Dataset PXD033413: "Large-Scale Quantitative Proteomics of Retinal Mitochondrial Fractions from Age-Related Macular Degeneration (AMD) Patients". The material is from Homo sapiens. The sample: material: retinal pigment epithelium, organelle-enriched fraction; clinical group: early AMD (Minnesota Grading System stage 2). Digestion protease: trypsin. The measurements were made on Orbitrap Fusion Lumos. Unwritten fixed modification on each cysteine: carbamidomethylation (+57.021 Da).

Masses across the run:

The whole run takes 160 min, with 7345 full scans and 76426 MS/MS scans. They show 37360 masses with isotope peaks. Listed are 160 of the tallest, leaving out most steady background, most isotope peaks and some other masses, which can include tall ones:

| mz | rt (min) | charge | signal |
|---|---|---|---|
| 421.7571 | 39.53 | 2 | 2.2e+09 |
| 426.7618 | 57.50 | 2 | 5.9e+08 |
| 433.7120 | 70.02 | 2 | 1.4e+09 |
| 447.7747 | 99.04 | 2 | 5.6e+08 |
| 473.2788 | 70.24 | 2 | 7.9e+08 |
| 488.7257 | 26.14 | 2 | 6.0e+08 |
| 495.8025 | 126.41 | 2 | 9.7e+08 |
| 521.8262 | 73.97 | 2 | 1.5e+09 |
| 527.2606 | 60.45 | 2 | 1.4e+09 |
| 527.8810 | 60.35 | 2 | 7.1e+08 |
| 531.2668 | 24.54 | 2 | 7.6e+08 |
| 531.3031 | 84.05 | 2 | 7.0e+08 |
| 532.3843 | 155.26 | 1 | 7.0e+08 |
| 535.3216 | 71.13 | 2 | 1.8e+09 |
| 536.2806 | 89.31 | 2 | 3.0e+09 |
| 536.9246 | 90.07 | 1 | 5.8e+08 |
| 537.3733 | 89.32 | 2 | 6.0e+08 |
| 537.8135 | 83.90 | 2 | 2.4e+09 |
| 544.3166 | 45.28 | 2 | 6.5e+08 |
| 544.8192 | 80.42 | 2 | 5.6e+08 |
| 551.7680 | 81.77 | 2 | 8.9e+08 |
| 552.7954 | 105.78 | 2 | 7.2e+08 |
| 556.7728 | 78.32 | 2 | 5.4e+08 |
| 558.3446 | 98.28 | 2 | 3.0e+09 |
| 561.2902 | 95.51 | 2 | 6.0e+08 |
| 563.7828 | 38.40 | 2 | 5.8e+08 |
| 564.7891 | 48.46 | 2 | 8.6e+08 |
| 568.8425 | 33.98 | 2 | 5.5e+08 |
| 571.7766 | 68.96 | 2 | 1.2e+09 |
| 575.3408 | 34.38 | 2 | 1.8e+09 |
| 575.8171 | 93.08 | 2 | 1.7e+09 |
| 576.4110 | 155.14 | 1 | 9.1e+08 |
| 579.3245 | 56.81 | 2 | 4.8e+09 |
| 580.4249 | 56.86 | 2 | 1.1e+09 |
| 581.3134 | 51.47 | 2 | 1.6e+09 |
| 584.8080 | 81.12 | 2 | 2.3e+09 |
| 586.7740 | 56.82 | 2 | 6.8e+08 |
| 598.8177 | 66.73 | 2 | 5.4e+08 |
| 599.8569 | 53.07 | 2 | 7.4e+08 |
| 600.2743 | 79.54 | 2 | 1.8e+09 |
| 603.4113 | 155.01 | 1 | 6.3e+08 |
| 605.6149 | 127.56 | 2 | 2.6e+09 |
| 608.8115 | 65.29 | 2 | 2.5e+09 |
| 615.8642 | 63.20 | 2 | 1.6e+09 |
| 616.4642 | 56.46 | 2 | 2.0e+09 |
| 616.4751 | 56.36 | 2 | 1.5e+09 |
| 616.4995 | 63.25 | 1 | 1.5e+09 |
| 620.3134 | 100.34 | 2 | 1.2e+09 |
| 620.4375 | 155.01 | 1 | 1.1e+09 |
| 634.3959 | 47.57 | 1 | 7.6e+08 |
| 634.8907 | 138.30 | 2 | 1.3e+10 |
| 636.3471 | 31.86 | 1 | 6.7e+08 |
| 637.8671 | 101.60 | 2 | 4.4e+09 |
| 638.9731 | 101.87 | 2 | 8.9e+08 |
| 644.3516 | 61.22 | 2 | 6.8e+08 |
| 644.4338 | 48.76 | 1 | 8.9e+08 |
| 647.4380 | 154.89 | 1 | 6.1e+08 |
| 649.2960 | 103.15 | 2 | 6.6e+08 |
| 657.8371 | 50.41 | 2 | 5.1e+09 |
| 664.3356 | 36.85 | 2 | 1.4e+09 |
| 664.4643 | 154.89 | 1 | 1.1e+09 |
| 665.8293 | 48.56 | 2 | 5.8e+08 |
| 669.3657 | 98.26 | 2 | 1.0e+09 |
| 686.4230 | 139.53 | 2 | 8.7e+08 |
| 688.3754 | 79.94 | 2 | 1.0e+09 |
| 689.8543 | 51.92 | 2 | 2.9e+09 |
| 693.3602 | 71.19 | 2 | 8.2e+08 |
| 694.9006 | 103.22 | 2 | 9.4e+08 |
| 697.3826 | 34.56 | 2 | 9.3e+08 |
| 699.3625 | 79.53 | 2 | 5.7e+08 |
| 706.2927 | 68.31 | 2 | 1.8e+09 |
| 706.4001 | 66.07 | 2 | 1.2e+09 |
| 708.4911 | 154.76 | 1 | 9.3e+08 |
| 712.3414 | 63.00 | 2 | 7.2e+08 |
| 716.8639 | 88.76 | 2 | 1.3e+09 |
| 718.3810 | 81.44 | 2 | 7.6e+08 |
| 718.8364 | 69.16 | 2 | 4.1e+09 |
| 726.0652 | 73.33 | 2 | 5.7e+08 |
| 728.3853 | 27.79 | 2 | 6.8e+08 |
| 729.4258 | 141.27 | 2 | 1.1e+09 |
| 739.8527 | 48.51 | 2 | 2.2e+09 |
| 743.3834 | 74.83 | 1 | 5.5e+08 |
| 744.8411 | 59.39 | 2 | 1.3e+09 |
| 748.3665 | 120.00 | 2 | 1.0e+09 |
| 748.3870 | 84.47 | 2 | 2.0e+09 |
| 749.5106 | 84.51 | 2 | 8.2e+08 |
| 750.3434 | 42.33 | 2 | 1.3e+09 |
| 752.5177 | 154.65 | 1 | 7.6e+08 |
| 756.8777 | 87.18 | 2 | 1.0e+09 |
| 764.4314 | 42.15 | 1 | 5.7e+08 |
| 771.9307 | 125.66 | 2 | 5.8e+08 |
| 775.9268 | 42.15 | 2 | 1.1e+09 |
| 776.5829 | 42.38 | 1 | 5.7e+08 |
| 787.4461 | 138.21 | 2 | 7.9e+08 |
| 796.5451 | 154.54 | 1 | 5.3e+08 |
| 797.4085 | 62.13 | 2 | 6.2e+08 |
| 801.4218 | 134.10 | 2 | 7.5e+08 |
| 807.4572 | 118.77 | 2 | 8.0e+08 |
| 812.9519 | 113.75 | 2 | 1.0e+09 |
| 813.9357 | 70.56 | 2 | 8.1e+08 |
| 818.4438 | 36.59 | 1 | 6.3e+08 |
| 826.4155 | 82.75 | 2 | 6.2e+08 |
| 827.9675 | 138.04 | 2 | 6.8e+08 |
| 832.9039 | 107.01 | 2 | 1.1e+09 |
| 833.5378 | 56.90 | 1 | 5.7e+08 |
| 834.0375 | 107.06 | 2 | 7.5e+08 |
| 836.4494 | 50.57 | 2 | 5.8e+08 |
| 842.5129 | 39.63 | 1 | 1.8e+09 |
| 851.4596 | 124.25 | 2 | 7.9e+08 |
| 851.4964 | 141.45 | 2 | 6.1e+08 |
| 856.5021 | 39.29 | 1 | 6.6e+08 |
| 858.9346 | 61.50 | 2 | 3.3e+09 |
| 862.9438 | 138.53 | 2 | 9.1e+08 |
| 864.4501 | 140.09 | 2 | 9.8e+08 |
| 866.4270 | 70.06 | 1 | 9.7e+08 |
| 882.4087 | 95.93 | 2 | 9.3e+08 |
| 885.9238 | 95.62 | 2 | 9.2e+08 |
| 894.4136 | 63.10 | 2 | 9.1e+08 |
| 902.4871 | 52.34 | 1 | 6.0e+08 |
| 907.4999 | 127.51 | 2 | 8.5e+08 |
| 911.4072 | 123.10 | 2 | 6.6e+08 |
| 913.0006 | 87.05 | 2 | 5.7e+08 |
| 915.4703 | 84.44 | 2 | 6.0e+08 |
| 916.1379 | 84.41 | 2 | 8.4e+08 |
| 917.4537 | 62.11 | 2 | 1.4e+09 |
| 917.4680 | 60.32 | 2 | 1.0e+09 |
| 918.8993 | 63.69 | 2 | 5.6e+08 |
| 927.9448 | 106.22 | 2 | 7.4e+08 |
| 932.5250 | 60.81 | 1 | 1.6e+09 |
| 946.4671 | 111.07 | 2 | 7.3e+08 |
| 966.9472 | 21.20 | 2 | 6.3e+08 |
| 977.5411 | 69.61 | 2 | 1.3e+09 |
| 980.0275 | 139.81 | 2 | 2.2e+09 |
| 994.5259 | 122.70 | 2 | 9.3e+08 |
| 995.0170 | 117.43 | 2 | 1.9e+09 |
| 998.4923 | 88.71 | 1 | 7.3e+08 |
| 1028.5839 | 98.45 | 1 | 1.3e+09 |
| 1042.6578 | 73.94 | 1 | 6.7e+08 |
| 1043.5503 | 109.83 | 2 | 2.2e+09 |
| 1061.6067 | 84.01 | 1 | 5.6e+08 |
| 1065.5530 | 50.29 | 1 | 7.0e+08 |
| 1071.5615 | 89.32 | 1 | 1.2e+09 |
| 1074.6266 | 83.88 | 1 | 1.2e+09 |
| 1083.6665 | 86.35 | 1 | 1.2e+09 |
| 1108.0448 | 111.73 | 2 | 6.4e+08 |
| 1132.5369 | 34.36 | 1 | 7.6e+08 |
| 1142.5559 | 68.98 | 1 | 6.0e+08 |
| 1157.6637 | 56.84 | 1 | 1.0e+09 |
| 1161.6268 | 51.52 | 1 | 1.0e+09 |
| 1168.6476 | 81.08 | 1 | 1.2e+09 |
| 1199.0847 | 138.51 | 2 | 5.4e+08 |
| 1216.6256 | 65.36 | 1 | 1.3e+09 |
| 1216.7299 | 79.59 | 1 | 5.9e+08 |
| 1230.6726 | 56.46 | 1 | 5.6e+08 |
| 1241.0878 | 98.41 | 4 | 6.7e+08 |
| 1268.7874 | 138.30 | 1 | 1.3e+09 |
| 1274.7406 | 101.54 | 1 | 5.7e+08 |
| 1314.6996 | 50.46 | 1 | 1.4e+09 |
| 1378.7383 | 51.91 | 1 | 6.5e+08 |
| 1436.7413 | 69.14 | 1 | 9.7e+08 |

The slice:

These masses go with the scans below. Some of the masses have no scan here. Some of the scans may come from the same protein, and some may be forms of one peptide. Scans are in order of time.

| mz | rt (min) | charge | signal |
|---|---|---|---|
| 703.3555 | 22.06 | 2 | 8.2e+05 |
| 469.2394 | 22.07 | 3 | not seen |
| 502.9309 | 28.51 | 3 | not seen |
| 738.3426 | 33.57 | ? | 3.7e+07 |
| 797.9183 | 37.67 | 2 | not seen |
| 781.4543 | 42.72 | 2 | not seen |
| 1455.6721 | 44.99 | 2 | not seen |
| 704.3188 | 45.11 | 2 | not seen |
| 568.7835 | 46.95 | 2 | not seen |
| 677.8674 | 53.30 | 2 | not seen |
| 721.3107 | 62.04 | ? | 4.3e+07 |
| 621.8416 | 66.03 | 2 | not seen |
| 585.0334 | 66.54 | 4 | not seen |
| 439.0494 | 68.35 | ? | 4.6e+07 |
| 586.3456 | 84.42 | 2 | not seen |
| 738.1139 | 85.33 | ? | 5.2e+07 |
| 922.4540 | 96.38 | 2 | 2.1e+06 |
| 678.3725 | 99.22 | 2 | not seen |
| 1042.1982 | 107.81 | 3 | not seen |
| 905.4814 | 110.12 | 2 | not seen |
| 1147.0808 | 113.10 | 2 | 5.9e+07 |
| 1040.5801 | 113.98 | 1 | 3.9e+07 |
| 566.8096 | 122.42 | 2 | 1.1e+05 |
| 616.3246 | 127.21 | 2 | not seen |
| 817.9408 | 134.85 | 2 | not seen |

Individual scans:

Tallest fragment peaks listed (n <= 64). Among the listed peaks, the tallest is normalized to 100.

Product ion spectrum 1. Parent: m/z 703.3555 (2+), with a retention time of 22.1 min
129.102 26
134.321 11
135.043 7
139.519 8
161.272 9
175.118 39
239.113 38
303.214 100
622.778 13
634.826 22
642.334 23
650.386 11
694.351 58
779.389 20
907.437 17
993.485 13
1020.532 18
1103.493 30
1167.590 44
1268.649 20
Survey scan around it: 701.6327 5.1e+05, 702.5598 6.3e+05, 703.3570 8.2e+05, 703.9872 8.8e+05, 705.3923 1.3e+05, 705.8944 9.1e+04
What each peak is:
  303.214 y2
  694.351 p-18^2
  1167.590 y9
  175.118 y1
  239.113 b2
  1103.493 b9
  642.334 y5
  634.826 y10^2
  1268.649 y10
  779.389 y6
  1020.532 y8
  907.437 y7
Interpretation: HTFLQHHSDKR
Confidence: 0.99

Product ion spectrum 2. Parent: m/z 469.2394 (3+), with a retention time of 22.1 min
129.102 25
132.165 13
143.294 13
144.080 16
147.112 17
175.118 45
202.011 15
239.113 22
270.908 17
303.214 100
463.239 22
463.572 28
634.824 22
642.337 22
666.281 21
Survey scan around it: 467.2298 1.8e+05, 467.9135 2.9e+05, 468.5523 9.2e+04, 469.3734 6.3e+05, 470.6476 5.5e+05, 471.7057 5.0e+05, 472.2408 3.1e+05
Same neutral mass as scan 1, at another charge and at about the same time. Shared peaks include that scan's b2, y1, y2, y5 and y10^2.
What each peak is:
  303.214 y2
  175.118 y1
  463.572 p-17^3
  239.113 b2
  463.239 p-18^3
  634.824 y10^2
  642.337 y5
Interpretation: HTFLQHHSDKR
Confidence: 0.99

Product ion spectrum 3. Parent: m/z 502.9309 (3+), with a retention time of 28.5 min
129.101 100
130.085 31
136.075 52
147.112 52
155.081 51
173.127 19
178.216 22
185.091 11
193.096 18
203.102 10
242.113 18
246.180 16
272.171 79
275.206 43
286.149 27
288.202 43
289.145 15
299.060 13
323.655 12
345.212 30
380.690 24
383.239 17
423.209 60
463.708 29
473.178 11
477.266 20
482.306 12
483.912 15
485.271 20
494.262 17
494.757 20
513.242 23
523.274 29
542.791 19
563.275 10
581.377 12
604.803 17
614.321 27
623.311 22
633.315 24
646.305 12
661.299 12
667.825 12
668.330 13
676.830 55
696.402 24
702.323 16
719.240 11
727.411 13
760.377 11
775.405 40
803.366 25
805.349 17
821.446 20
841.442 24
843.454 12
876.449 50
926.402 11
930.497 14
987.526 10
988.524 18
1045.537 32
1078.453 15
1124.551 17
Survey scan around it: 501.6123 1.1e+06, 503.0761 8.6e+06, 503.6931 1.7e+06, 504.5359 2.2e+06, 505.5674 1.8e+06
What each peak is:
  129.101 y1-18
  423.209 b3
  147.112 y1
  130.085 y1-17
  463.708 b8^2
  286.149 b2
  696.402 y6
  513.242 b9^2
  542.791 y10^2
  242.113 internal PGS
  494.262 y9^2
  383.239 y3
  1124.551 b10
  246.180 y2
  289.145 b5^2
  930.497 y8
  323.655 b6-18^2
  482.306 y4
  581.377 y5
  646.305 b6-18
  926.402 b8
  987.526 y9
  203.102 b3-18^2
Interpretation: ERHPGSFDVVHVK
Confidence: 0.99

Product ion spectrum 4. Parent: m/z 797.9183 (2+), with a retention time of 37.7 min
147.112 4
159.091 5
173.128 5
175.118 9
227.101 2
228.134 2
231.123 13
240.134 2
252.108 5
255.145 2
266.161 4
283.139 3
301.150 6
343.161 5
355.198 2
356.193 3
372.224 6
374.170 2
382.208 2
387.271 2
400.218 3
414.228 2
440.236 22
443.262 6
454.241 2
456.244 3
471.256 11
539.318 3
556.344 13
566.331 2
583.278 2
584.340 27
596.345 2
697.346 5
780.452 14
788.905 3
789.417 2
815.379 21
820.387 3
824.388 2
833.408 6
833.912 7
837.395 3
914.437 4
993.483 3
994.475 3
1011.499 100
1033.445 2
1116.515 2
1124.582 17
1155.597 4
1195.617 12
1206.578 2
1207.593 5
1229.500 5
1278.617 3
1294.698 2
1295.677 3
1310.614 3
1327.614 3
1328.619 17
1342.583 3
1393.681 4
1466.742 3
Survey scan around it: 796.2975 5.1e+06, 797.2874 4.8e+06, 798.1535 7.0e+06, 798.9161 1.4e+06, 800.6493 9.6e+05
What each peak is:
  1011.499 y8
  584.340 b6
  440.236 y3
  815.379 y6
  1124.582 y9
  556.344 a6
  1195.617 y10
  471.256 b5
  175.118 y1
  443.262 a5
  301.150 b3
  372.224 a4
  343.161 internal GDVA
  1155.597 b11
  994.475 y8-17
  1466.742 y13
  400.218 b4
  283.139 b3-18
  993.483 y8-18
  566.331 b6-18
  382.208 b4-18
  1294.698 y11
Interpretation: KGDVALPVPYDHQR
Confidence: 0.99

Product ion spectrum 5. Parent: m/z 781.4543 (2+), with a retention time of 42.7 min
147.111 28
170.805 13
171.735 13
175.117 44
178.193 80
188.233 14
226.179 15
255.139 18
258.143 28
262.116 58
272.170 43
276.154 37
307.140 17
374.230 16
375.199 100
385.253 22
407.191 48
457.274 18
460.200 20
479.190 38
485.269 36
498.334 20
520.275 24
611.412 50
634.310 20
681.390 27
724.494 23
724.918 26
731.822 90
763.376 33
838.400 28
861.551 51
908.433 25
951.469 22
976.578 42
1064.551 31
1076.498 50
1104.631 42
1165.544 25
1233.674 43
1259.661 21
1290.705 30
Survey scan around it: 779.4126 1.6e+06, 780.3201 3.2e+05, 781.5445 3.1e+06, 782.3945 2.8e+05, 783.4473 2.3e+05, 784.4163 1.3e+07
What each peak is:
  861.551 y7
  611.412 y5
  175.117 y1
  1233.674 y10
  272.170 y2
  1104.631 y9
  976.578 y8
  1064.551 b9
  1290.705 b11
  838.400 b7
  681.390 y11^2
  724.918 y12^2
  724.494 y6
  951.469 b8
  385.253 y3
  498.334 y4
  255.139 y2-17
Interpretation: ISKEQDHIIIIPR
Confidence: 0.99

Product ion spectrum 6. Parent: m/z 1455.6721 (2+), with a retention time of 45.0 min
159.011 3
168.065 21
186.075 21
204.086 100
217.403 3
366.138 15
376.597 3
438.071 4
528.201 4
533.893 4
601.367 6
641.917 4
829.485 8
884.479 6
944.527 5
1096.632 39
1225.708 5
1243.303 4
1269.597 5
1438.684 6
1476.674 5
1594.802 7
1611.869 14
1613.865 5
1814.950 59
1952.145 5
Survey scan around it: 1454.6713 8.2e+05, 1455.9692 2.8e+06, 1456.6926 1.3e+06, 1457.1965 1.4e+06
What each peak is:
  204.086 HexNAc
  1814.950 Y1
  1096.632 y11
  168.065 HexNAc-2H2O
  186.075 HexNAc-H2O
  366.138 HexHexNAc
  1611.869 Y0
  829.485 y8
  601.367 y6
  528.201 Hex2HexNAc
Interpretation: AN(+1298.48)TTQPGIVEGGQVLK
Confidence: 0.90

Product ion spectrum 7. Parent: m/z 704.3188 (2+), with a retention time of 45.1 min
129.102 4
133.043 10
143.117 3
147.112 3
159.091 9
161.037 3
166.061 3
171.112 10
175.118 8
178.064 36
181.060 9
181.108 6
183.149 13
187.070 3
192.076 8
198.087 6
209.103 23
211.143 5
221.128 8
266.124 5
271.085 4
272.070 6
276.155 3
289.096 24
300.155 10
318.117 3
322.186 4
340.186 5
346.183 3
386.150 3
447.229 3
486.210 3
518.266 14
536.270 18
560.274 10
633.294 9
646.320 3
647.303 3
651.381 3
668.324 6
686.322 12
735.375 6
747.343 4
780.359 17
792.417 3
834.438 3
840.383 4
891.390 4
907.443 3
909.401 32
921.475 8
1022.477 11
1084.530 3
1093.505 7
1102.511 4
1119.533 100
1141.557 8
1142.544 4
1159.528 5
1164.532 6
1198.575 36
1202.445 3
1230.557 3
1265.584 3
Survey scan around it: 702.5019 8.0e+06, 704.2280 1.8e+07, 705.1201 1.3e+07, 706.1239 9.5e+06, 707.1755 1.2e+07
What each peak is:
  1119.533 y10
  909.401 y8
  289.096 b2
  780.359 y7
  518.266 y5
  183.149 internal PI-28
  1022.477 y9
  133.043 a1
  560.274 y10^2
  633.294 y6
  175.118 y1
  272.070 b2-17
  340.186 internal PIE
  211.143 internal PI
  271.085 b2-18
  891.390 y8-18
  1102.511 y10-17
  447.229 y4
  346.183 y3
  386.150 b3
  1230.557 y11-17
  187.070 internal DA
Interpretation: CQPIEFDATGNR
Confidence: 0.99
Apparently also in the isolation window: LGEMWNNTAADDKQPYEK (3+), giving y1 147.112, b2 171.112, y2 276.155, b3 300.155, y4 536.270, y6 792.417, y7 907.443, y9 1093.505

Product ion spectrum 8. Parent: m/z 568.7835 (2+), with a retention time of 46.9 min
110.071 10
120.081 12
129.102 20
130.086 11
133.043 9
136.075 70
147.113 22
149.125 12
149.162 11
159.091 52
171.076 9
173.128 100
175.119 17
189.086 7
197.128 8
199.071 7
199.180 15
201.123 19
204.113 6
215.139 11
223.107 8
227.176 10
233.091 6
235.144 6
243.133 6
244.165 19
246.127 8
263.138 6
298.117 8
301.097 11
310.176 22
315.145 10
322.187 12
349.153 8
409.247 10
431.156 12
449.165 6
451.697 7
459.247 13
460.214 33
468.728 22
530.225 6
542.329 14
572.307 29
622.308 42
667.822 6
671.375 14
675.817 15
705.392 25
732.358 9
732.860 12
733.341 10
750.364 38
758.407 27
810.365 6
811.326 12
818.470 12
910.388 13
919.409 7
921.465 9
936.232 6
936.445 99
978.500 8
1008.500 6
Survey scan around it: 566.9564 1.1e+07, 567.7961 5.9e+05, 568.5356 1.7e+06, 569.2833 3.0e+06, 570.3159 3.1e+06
What each peak is:
  173.128 a2
  936.445 y6
  136.075 imm. Y
  159.091 imm. W
  622.308 y4
  750.364 y5
  460.214 y6-17^2
  468.728 y6^2
  201.123 b2
  175.119 y1
  459.247 y3
  120.081 imm. F
  322.187 y2
  733.341 y5-17
  315.145 internal WQ
  110.071 imm. H
Interpretation: TVWQYHFR
Confidence: 0.99
Apparently also in the isolation window: ESYSVYVYK (2+), giving y1 147.113, y2 310.176, y3 409.247, y4 572.307, y5 671.375, y6 758.407, y7 921.465, y8 1008.500

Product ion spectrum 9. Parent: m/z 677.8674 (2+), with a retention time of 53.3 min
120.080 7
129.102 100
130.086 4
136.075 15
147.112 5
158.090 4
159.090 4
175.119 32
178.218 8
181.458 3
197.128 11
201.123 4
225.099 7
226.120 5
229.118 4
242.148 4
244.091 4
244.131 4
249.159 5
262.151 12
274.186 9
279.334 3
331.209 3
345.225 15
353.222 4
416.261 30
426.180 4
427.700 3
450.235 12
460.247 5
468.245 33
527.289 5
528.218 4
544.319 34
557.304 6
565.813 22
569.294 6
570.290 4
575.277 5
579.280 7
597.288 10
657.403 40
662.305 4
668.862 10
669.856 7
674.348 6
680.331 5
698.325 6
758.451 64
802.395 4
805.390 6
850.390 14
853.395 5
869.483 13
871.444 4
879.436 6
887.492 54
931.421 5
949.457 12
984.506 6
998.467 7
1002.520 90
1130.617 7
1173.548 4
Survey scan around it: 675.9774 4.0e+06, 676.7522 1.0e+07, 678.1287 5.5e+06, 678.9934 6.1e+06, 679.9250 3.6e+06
What each peak is:
  1002.520 y9
  758.451 y7
  887.492 y8
  657.403 y6
  544.319 y5
  468.245 b4
  175.119 y1
  416.261 y4
  565.813 y10^2
  345.225 y3
  869.483 y8-18
  450.235 b4-18
  197.128 a2
  597.288 b5
  668.862 p-18^2
  274.186 y2
  1130.617 y10
  579.280 b5-18
  569.294 a5
  984.506 y9-18
  527.289 y5-17
  244.131 internal KD
  242.148 internal LQ
  158.090 y1-17
  353.222 b3
Interpretation: (-17.03)-QIKDETLQAAVR
Confidence: 0.99

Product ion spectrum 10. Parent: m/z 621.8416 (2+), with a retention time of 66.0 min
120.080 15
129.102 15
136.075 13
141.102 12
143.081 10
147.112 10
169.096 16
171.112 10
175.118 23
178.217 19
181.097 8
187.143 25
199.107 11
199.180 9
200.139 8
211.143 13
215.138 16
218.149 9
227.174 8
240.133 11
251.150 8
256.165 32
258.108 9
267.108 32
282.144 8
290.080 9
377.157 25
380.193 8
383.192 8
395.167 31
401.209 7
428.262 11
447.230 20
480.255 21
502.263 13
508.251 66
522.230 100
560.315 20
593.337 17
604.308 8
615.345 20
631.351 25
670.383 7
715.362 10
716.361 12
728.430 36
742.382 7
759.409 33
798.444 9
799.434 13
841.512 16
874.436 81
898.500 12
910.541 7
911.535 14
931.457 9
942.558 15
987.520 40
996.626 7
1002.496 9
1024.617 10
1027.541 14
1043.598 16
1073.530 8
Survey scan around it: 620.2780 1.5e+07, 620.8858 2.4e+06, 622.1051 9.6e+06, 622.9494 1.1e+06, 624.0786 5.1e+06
What each peak is:
  874.436 y8
  987.520 y9
  759.409 y7
  256.165 b3
  631.351 y6
  175.118 y1
  447.230 y4
  560.315 y5
  143.081 b2
  742.382 y7-17
Interpretation: AALLDQALSNAR
Confidence: 0.99
Apparently also in the isolation window: TPTTILLTPER (2+), giving b2 199.107, y4 502.263, y5 615.345, y6 728.430, y7 841.512, y8 942.558

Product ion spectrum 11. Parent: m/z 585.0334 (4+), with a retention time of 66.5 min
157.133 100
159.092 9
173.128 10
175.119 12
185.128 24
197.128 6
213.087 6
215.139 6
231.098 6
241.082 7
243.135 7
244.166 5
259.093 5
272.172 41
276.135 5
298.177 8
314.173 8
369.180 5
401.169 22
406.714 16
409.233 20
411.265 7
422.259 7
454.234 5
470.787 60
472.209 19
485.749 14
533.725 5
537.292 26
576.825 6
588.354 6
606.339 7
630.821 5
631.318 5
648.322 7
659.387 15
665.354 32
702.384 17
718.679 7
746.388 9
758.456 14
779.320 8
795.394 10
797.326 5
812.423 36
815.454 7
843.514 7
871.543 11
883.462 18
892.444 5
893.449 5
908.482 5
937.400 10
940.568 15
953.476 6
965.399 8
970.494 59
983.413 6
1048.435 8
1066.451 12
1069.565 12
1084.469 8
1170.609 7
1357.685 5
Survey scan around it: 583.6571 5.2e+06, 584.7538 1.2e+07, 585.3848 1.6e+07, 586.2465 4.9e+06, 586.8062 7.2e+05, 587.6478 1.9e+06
What each peak is:
  157.133 a2
  970.494 y8
  272.172 y2
  812.423 y6
  665.354 y5
  537.292 y4
  185.128 b2
  409.233 y3
  883.462 y7
  406.714 y6^2
  485.749 y8^2
  175.119 y1
  1069.565 y9
  795.394 y6-17
  159.092 imm. W
  314.173 b3
  648.322 y5-17
  1170.609 y10
  241.082 internal EE-18
  243.135 internal IE
  231.098 internal EE-28
  953.476 y8-17
  215.139 internal IE-28
  276.135 internal FQ
  259.093 internal EE
Interpretation: AIEEGVNHMWTVSAFQQHPR
Confidence: 0.99
Apparently also in the isolation window: SPILVATAVAAR (2+), giving b3 298.177, b4 411.265, y6 588.354, y7 659.387, y8 758.456, y9 871.543

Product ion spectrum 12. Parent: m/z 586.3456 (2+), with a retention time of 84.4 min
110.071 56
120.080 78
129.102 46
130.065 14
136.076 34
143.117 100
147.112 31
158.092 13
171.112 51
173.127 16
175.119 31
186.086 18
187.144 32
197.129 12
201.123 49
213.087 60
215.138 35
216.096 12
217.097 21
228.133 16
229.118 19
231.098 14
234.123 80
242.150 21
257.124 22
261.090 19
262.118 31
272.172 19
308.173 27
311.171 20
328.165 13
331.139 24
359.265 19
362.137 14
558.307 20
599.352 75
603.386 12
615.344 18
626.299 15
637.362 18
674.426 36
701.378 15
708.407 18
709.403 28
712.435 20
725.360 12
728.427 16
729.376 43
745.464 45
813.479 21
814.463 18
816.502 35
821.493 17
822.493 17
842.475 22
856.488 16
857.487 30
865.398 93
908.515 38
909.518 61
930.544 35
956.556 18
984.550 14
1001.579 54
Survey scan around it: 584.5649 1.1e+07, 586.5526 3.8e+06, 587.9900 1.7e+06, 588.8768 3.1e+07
What each peak is:
  143.117 a2
  1001.579 y10
  171.112 b2
  129.102 y1-18
  745.464 y7
  674.426 y6
  816.502 y8
  930.544 y9
  147.112 y1
  257.124 internal ANA
  242.150 b3
  359.265 y3
  984.550 y10-17
  603.386 y5
Interpretation: AVANAAAMLVLK
Confidence: 0.99

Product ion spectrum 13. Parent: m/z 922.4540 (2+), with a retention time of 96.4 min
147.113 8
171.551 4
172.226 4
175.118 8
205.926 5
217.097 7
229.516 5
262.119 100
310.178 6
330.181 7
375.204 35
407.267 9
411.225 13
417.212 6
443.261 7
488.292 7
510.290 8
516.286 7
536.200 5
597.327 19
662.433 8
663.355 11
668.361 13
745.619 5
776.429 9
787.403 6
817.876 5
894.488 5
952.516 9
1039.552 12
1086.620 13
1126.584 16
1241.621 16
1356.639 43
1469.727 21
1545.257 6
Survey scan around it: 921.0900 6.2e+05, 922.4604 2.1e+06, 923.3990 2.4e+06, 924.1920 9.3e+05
What each peak is:
  262.119 b2
  1356.639 y13
  375.204 b3
  1469.727 y14
  597.327 y5
  1126.584 y11
  1241.621 y12
  411.225 y3
  668.361 y6
  1039.552 y10
  952.516 y9
  510.290 y4
  147.113 y1
  488.292 b4
  310.178 y2
Interpretation: FNLIDDSSGNLASVTYK
Confidence: 0.99

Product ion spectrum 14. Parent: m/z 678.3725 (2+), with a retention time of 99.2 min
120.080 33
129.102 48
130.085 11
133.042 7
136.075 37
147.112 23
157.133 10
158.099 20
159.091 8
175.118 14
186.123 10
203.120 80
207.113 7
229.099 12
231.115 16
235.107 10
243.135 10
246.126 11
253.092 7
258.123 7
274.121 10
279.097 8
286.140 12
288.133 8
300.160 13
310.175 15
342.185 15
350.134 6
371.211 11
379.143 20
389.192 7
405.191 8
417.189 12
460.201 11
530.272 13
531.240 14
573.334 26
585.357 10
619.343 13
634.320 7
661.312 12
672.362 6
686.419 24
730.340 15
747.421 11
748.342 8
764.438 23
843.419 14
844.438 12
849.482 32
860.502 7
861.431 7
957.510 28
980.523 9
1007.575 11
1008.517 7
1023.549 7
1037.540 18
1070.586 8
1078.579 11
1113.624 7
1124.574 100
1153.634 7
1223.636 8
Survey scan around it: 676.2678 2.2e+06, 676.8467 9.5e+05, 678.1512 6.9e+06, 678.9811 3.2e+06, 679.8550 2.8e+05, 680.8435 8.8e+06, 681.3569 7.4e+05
What each peak is:
  129.102 y1-18
  957.510 y9
  147.112 y1
  342.185 y6-17^2
  300.160 b3
  844.438 y8
  130.085 y1-17
  243.135 b2
  585.357 y5
  1113.624 y11
Interpretation: IEGVLSGDPLDLK
Confidence: 0.90

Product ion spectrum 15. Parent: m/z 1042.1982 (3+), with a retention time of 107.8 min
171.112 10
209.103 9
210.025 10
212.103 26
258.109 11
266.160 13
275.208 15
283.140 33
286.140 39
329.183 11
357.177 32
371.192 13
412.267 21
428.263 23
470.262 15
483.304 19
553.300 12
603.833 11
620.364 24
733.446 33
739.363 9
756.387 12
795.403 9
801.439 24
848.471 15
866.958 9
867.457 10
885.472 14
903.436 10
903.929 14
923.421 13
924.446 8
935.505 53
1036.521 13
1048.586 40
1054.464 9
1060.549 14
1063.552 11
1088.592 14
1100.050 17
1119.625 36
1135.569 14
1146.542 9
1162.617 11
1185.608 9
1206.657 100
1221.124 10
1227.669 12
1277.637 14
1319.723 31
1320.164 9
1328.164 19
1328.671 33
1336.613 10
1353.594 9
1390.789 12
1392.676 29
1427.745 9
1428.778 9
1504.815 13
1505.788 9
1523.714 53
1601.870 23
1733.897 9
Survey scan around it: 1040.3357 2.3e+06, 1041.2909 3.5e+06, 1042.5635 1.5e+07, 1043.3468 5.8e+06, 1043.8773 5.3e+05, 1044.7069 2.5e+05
What each peak is:
  286.140 b3
  1328.671 y24^2 13C
  357.177 b4
  1392.676 b13
  1328.164 y24^2
  470.262 b5
  275.208 y2
  329.183 a4
  867.457 y16^2 13C
  866.958 y16^2
Interpretation: S(+27.99)GLAIVSQHDLDQLQADAINAFGESLQKK
Confidence: 0.35
Not ruled out: (+27.99)-SGLAIVSQHDLDQLQADAINAFGESLQKK, 0.05
Positional isomers that this scan does not fully resolve.

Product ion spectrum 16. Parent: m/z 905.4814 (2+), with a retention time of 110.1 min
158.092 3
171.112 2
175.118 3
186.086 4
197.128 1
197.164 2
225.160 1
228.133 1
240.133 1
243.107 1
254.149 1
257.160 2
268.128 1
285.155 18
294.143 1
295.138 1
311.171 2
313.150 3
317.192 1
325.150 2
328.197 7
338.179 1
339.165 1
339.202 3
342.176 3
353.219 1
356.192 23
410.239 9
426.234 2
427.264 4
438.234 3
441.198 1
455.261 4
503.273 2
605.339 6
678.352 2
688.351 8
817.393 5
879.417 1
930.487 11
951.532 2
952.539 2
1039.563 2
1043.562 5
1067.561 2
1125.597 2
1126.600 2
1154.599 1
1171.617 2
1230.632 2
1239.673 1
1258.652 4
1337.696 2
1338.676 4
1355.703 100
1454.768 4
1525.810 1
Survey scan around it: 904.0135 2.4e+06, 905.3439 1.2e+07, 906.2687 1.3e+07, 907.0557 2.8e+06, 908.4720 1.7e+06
What each peak is:
  1355.703 y12
  356.192 b4
  285.155 b3
  688.351 y6
  328.197 a4
  1043.562 y9
  817.393 y7
  427.264 a5
  1258.652 y11
  1454.768 y13
  186.086 internal NA
  455.261 b5
  1338.676 y12-17
  438.234 b5-17
  313.150 internal PSQ
  175.118 y1
  158.092 y1-17
  426.234 internal PSQI
  1337.696 y12-18
  171.112 b2
  503.273 y4
  678.352 y12^2
  257.160 a3
  1171.617 y10
  228.133 internal LN
  295.138 internal PSQ-18
  268.128 b3-17
  339.165 b4-17
  317.192 y3
  1525.810 y14
  338.179 b4-18
  1154.599 y10-17
  197.128 internal VP
Interpretation: GLNAVPSQILEGQWAAR
Confidence: 0.99

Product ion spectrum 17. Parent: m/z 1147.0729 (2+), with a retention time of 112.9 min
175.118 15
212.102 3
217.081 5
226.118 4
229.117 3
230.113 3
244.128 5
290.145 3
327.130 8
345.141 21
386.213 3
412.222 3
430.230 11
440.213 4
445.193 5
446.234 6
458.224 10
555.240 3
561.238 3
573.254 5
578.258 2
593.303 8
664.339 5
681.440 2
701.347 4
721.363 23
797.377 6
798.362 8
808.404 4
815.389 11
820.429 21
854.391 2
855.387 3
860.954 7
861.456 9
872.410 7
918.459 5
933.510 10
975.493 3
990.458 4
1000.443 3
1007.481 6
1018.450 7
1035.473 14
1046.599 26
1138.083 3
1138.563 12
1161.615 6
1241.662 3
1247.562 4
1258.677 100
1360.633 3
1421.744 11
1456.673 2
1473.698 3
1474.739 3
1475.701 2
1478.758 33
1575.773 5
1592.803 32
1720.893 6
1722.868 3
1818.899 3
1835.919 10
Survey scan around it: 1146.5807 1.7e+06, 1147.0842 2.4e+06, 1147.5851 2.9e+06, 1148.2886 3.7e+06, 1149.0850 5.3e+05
What each peak is:
  1258.677 y12
  1478.758 y14
  1592.803 y15
  1046.599 y10
  721.363 y7
  820.429 y8
  345.141 b4
  175.118 y1
  1035.473 b10
  1138.563 p-17^2
  815.389 b8
  430.230 a5
  1421.744 y13
  458.224 b5
  1835.919 y17
  933.510 y9
  861.456 y16^2 13C
  593.303 y5
  327.130 b4-18
  798.362 b8-17
  1018.450 b10-17
  872.410 b9
  860.954 y16^2
  1161.615 y11
  1720.893 y16
  446.234 y4
  797.377 b8-18
  1007.481 a10
  445.193 internal TDID
  573.254 b6
  244.128 internal DK
  918.459 y17^2
  217.081 internal TD
  664.339 y6
  1575.773 y15-17
  440.213 b5-18
  701.347 b7
  1247.562 b12
  230.113 b3
  555.240 b6-18
  229.117 internal DI
  1138.083 p-18^2
  1241.662 y12-17
  1818.899 y17-17
  855.387 b9-17
  212.102 b3-18
  290.145 y2
  1360.633 b13
  1456.673 b14-17
  854.391 b9-18
Interpretation: GATDIDKNGYPDLIVGAFGVDR
Confidence: 0.99

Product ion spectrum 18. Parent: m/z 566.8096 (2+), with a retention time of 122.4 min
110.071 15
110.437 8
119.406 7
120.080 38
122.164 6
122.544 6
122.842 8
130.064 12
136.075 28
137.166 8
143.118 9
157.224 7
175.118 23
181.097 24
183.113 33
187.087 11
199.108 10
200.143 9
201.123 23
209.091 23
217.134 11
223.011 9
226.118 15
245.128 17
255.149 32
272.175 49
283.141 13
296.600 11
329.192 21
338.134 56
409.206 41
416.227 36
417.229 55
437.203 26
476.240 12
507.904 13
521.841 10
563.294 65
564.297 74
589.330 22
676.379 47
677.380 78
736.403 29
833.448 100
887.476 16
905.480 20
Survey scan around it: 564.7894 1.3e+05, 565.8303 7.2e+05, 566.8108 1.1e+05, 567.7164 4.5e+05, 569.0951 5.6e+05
What each peak is:
  833.448 y7
  417.229 y7^2
  272.175 a2
  120.080 imm. F
  736.403 y6
  175.118 y1
  589.330 y5
  476.240 y4
Interpretation: WLPFLSVDR
Confidence: 0.99

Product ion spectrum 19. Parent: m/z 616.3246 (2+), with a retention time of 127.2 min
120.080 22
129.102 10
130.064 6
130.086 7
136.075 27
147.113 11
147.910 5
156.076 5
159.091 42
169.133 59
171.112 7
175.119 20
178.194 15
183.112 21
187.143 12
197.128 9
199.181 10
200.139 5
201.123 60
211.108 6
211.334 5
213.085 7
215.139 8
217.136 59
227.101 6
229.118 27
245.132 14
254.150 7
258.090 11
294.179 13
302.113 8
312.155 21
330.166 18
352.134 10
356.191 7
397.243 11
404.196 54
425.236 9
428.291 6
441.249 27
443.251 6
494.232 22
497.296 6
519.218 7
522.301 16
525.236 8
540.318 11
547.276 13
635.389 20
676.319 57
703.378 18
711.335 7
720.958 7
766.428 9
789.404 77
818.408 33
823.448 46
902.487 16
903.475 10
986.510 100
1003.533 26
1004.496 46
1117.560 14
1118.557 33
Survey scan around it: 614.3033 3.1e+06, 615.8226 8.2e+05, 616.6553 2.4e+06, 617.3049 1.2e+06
What each peak is:
  986.510 y7-17
  789.404 y5
  201.123 a2
  676.319 y4
  159.091 imm. W
  1118.557 y8
  229.118 b2
  1003.533 y7
  312.155 b3-18
  175.119 y1
  330.166 b3
  902.487 y6
  547.276 y3
  187.143 internal TL-28
  425.236 b4-18
  197.128 internal TL-18
  215.139 internal TL
  211.108 b2-18
  443.251 b4
Interpretation: LDTLIEWWR
Confidence: 0.99
Apparently also in the isolation window: EVWDYVFFK (2+), giving y1 147.113, y2 294.179, y3 441.249, y4 540.318, y5 703.378, y6 818.408

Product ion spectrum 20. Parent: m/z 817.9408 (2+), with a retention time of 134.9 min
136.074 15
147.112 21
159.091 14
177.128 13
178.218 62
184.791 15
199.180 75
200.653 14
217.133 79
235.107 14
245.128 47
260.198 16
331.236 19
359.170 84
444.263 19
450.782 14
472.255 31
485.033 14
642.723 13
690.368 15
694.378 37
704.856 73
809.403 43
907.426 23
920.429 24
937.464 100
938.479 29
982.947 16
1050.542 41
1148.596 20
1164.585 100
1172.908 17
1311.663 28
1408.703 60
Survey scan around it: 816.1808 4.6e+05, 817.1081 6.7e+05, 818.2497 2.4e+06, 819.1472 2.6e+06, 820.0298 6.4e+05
What each peak is:
  1164.585 y10
  937.464 y8
  359.170 internal PFN
  217.133 internal PF-28
  199.180 a2
  704.856 y12^2
  1408.703 y12
  245.128 internal PF
  809.403 y7
  1050.542 y9
  694.378 y6
  472.255 internal IPFN
  1311.663 y11
  920.429 y8-17
  147.112 y1
  331.236 y3
  260.198 y2
  136.074 imm. Y
  235.107 internal YA
Interpretation: IIPFNIQDYAEALK
Confidence: 0.99

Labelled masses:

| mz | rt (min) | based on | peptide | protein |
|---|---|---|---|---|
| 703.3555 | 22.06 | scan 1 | HTFLQHHSDKR | PDGFRB |
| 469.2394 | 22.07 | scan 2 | HTFLQHHSDKR | PDGFRB |
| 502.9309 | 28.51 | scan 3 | ERHPGSFDVVHVK | RPS4X (or a close relative) |
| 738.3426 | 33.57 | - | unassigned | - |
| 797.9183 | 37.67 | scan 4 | KGDVALPVPYDHQR | PDGFRB |
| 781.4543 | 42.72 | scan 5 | ISKEQDHIIIIPR | ADD3 |
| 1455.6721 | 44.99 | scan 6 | AN(+1298.48)TTQPGIVEGGQVLK | ITGAV |
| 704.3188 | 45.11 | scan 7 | CQPIEFDATGNR | ITGAV |
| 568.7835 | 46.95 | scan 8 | TVWQYHFR | PTPN11 |
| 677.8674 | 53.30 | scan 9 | (-17.03)-QIKDETLQAAVR | PNPLA8 |
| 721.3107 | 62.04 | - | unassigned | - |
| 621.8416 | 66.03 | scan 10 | AALLDQALSNAR | MACF1 (or a close relative) |
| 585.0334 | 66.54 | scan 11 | AIEEGVNHMWTVSAFQQHPR | GNPDA1 (or a close relative) |
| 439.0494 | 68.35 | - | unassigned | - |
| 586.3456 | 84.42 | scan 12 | AVANAAAMLVLK | TLN2 |
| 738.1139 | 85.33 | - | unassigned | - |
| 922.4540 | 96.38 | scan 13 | FNLIDDSSGNLASVTYK | SLC6A15 |
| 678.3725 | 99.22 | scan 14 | IEGVLSGDPLDLK | ATP13A3 |
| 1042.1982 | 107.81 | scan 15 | S(+27.99)GLAIVSQHDLDQLQADAINAFGESLQKK (only a guess) | NUP205, if the peptide is right |
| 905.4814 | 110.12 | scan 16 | GLNAVPSQILEGQWAAR | ITGAV |
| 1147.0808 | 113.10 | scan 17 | GATDIDKNGYPDLIVGAFGVDR | ITGAV |
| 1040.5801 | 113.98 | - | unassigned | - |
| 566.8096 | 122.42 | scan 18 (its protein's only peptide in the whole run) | WLPFLSVDR | CCR1 (rests on one peptide) |
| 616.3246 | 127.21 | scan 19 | LDTLIEWWR | TMEM168 |
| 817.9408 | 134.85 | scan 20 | IIPFNIQDYAEALK | NAALAD2 |

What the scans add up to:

- Scans 1, 2 and 4: 2 peptides of Platelet-derived growth factor receptor beta (PDGFRB, P09619). These scans cover residues 164-177 and 698-708 of its 1106 residues.
- Scans 6, 7, 16 and 17: 4 peptides of Integrin alpha-V (ITGAV, P06756). These scans cover residues 73-88, 97-108, 412-428 and 440-461 of its 1048 residues.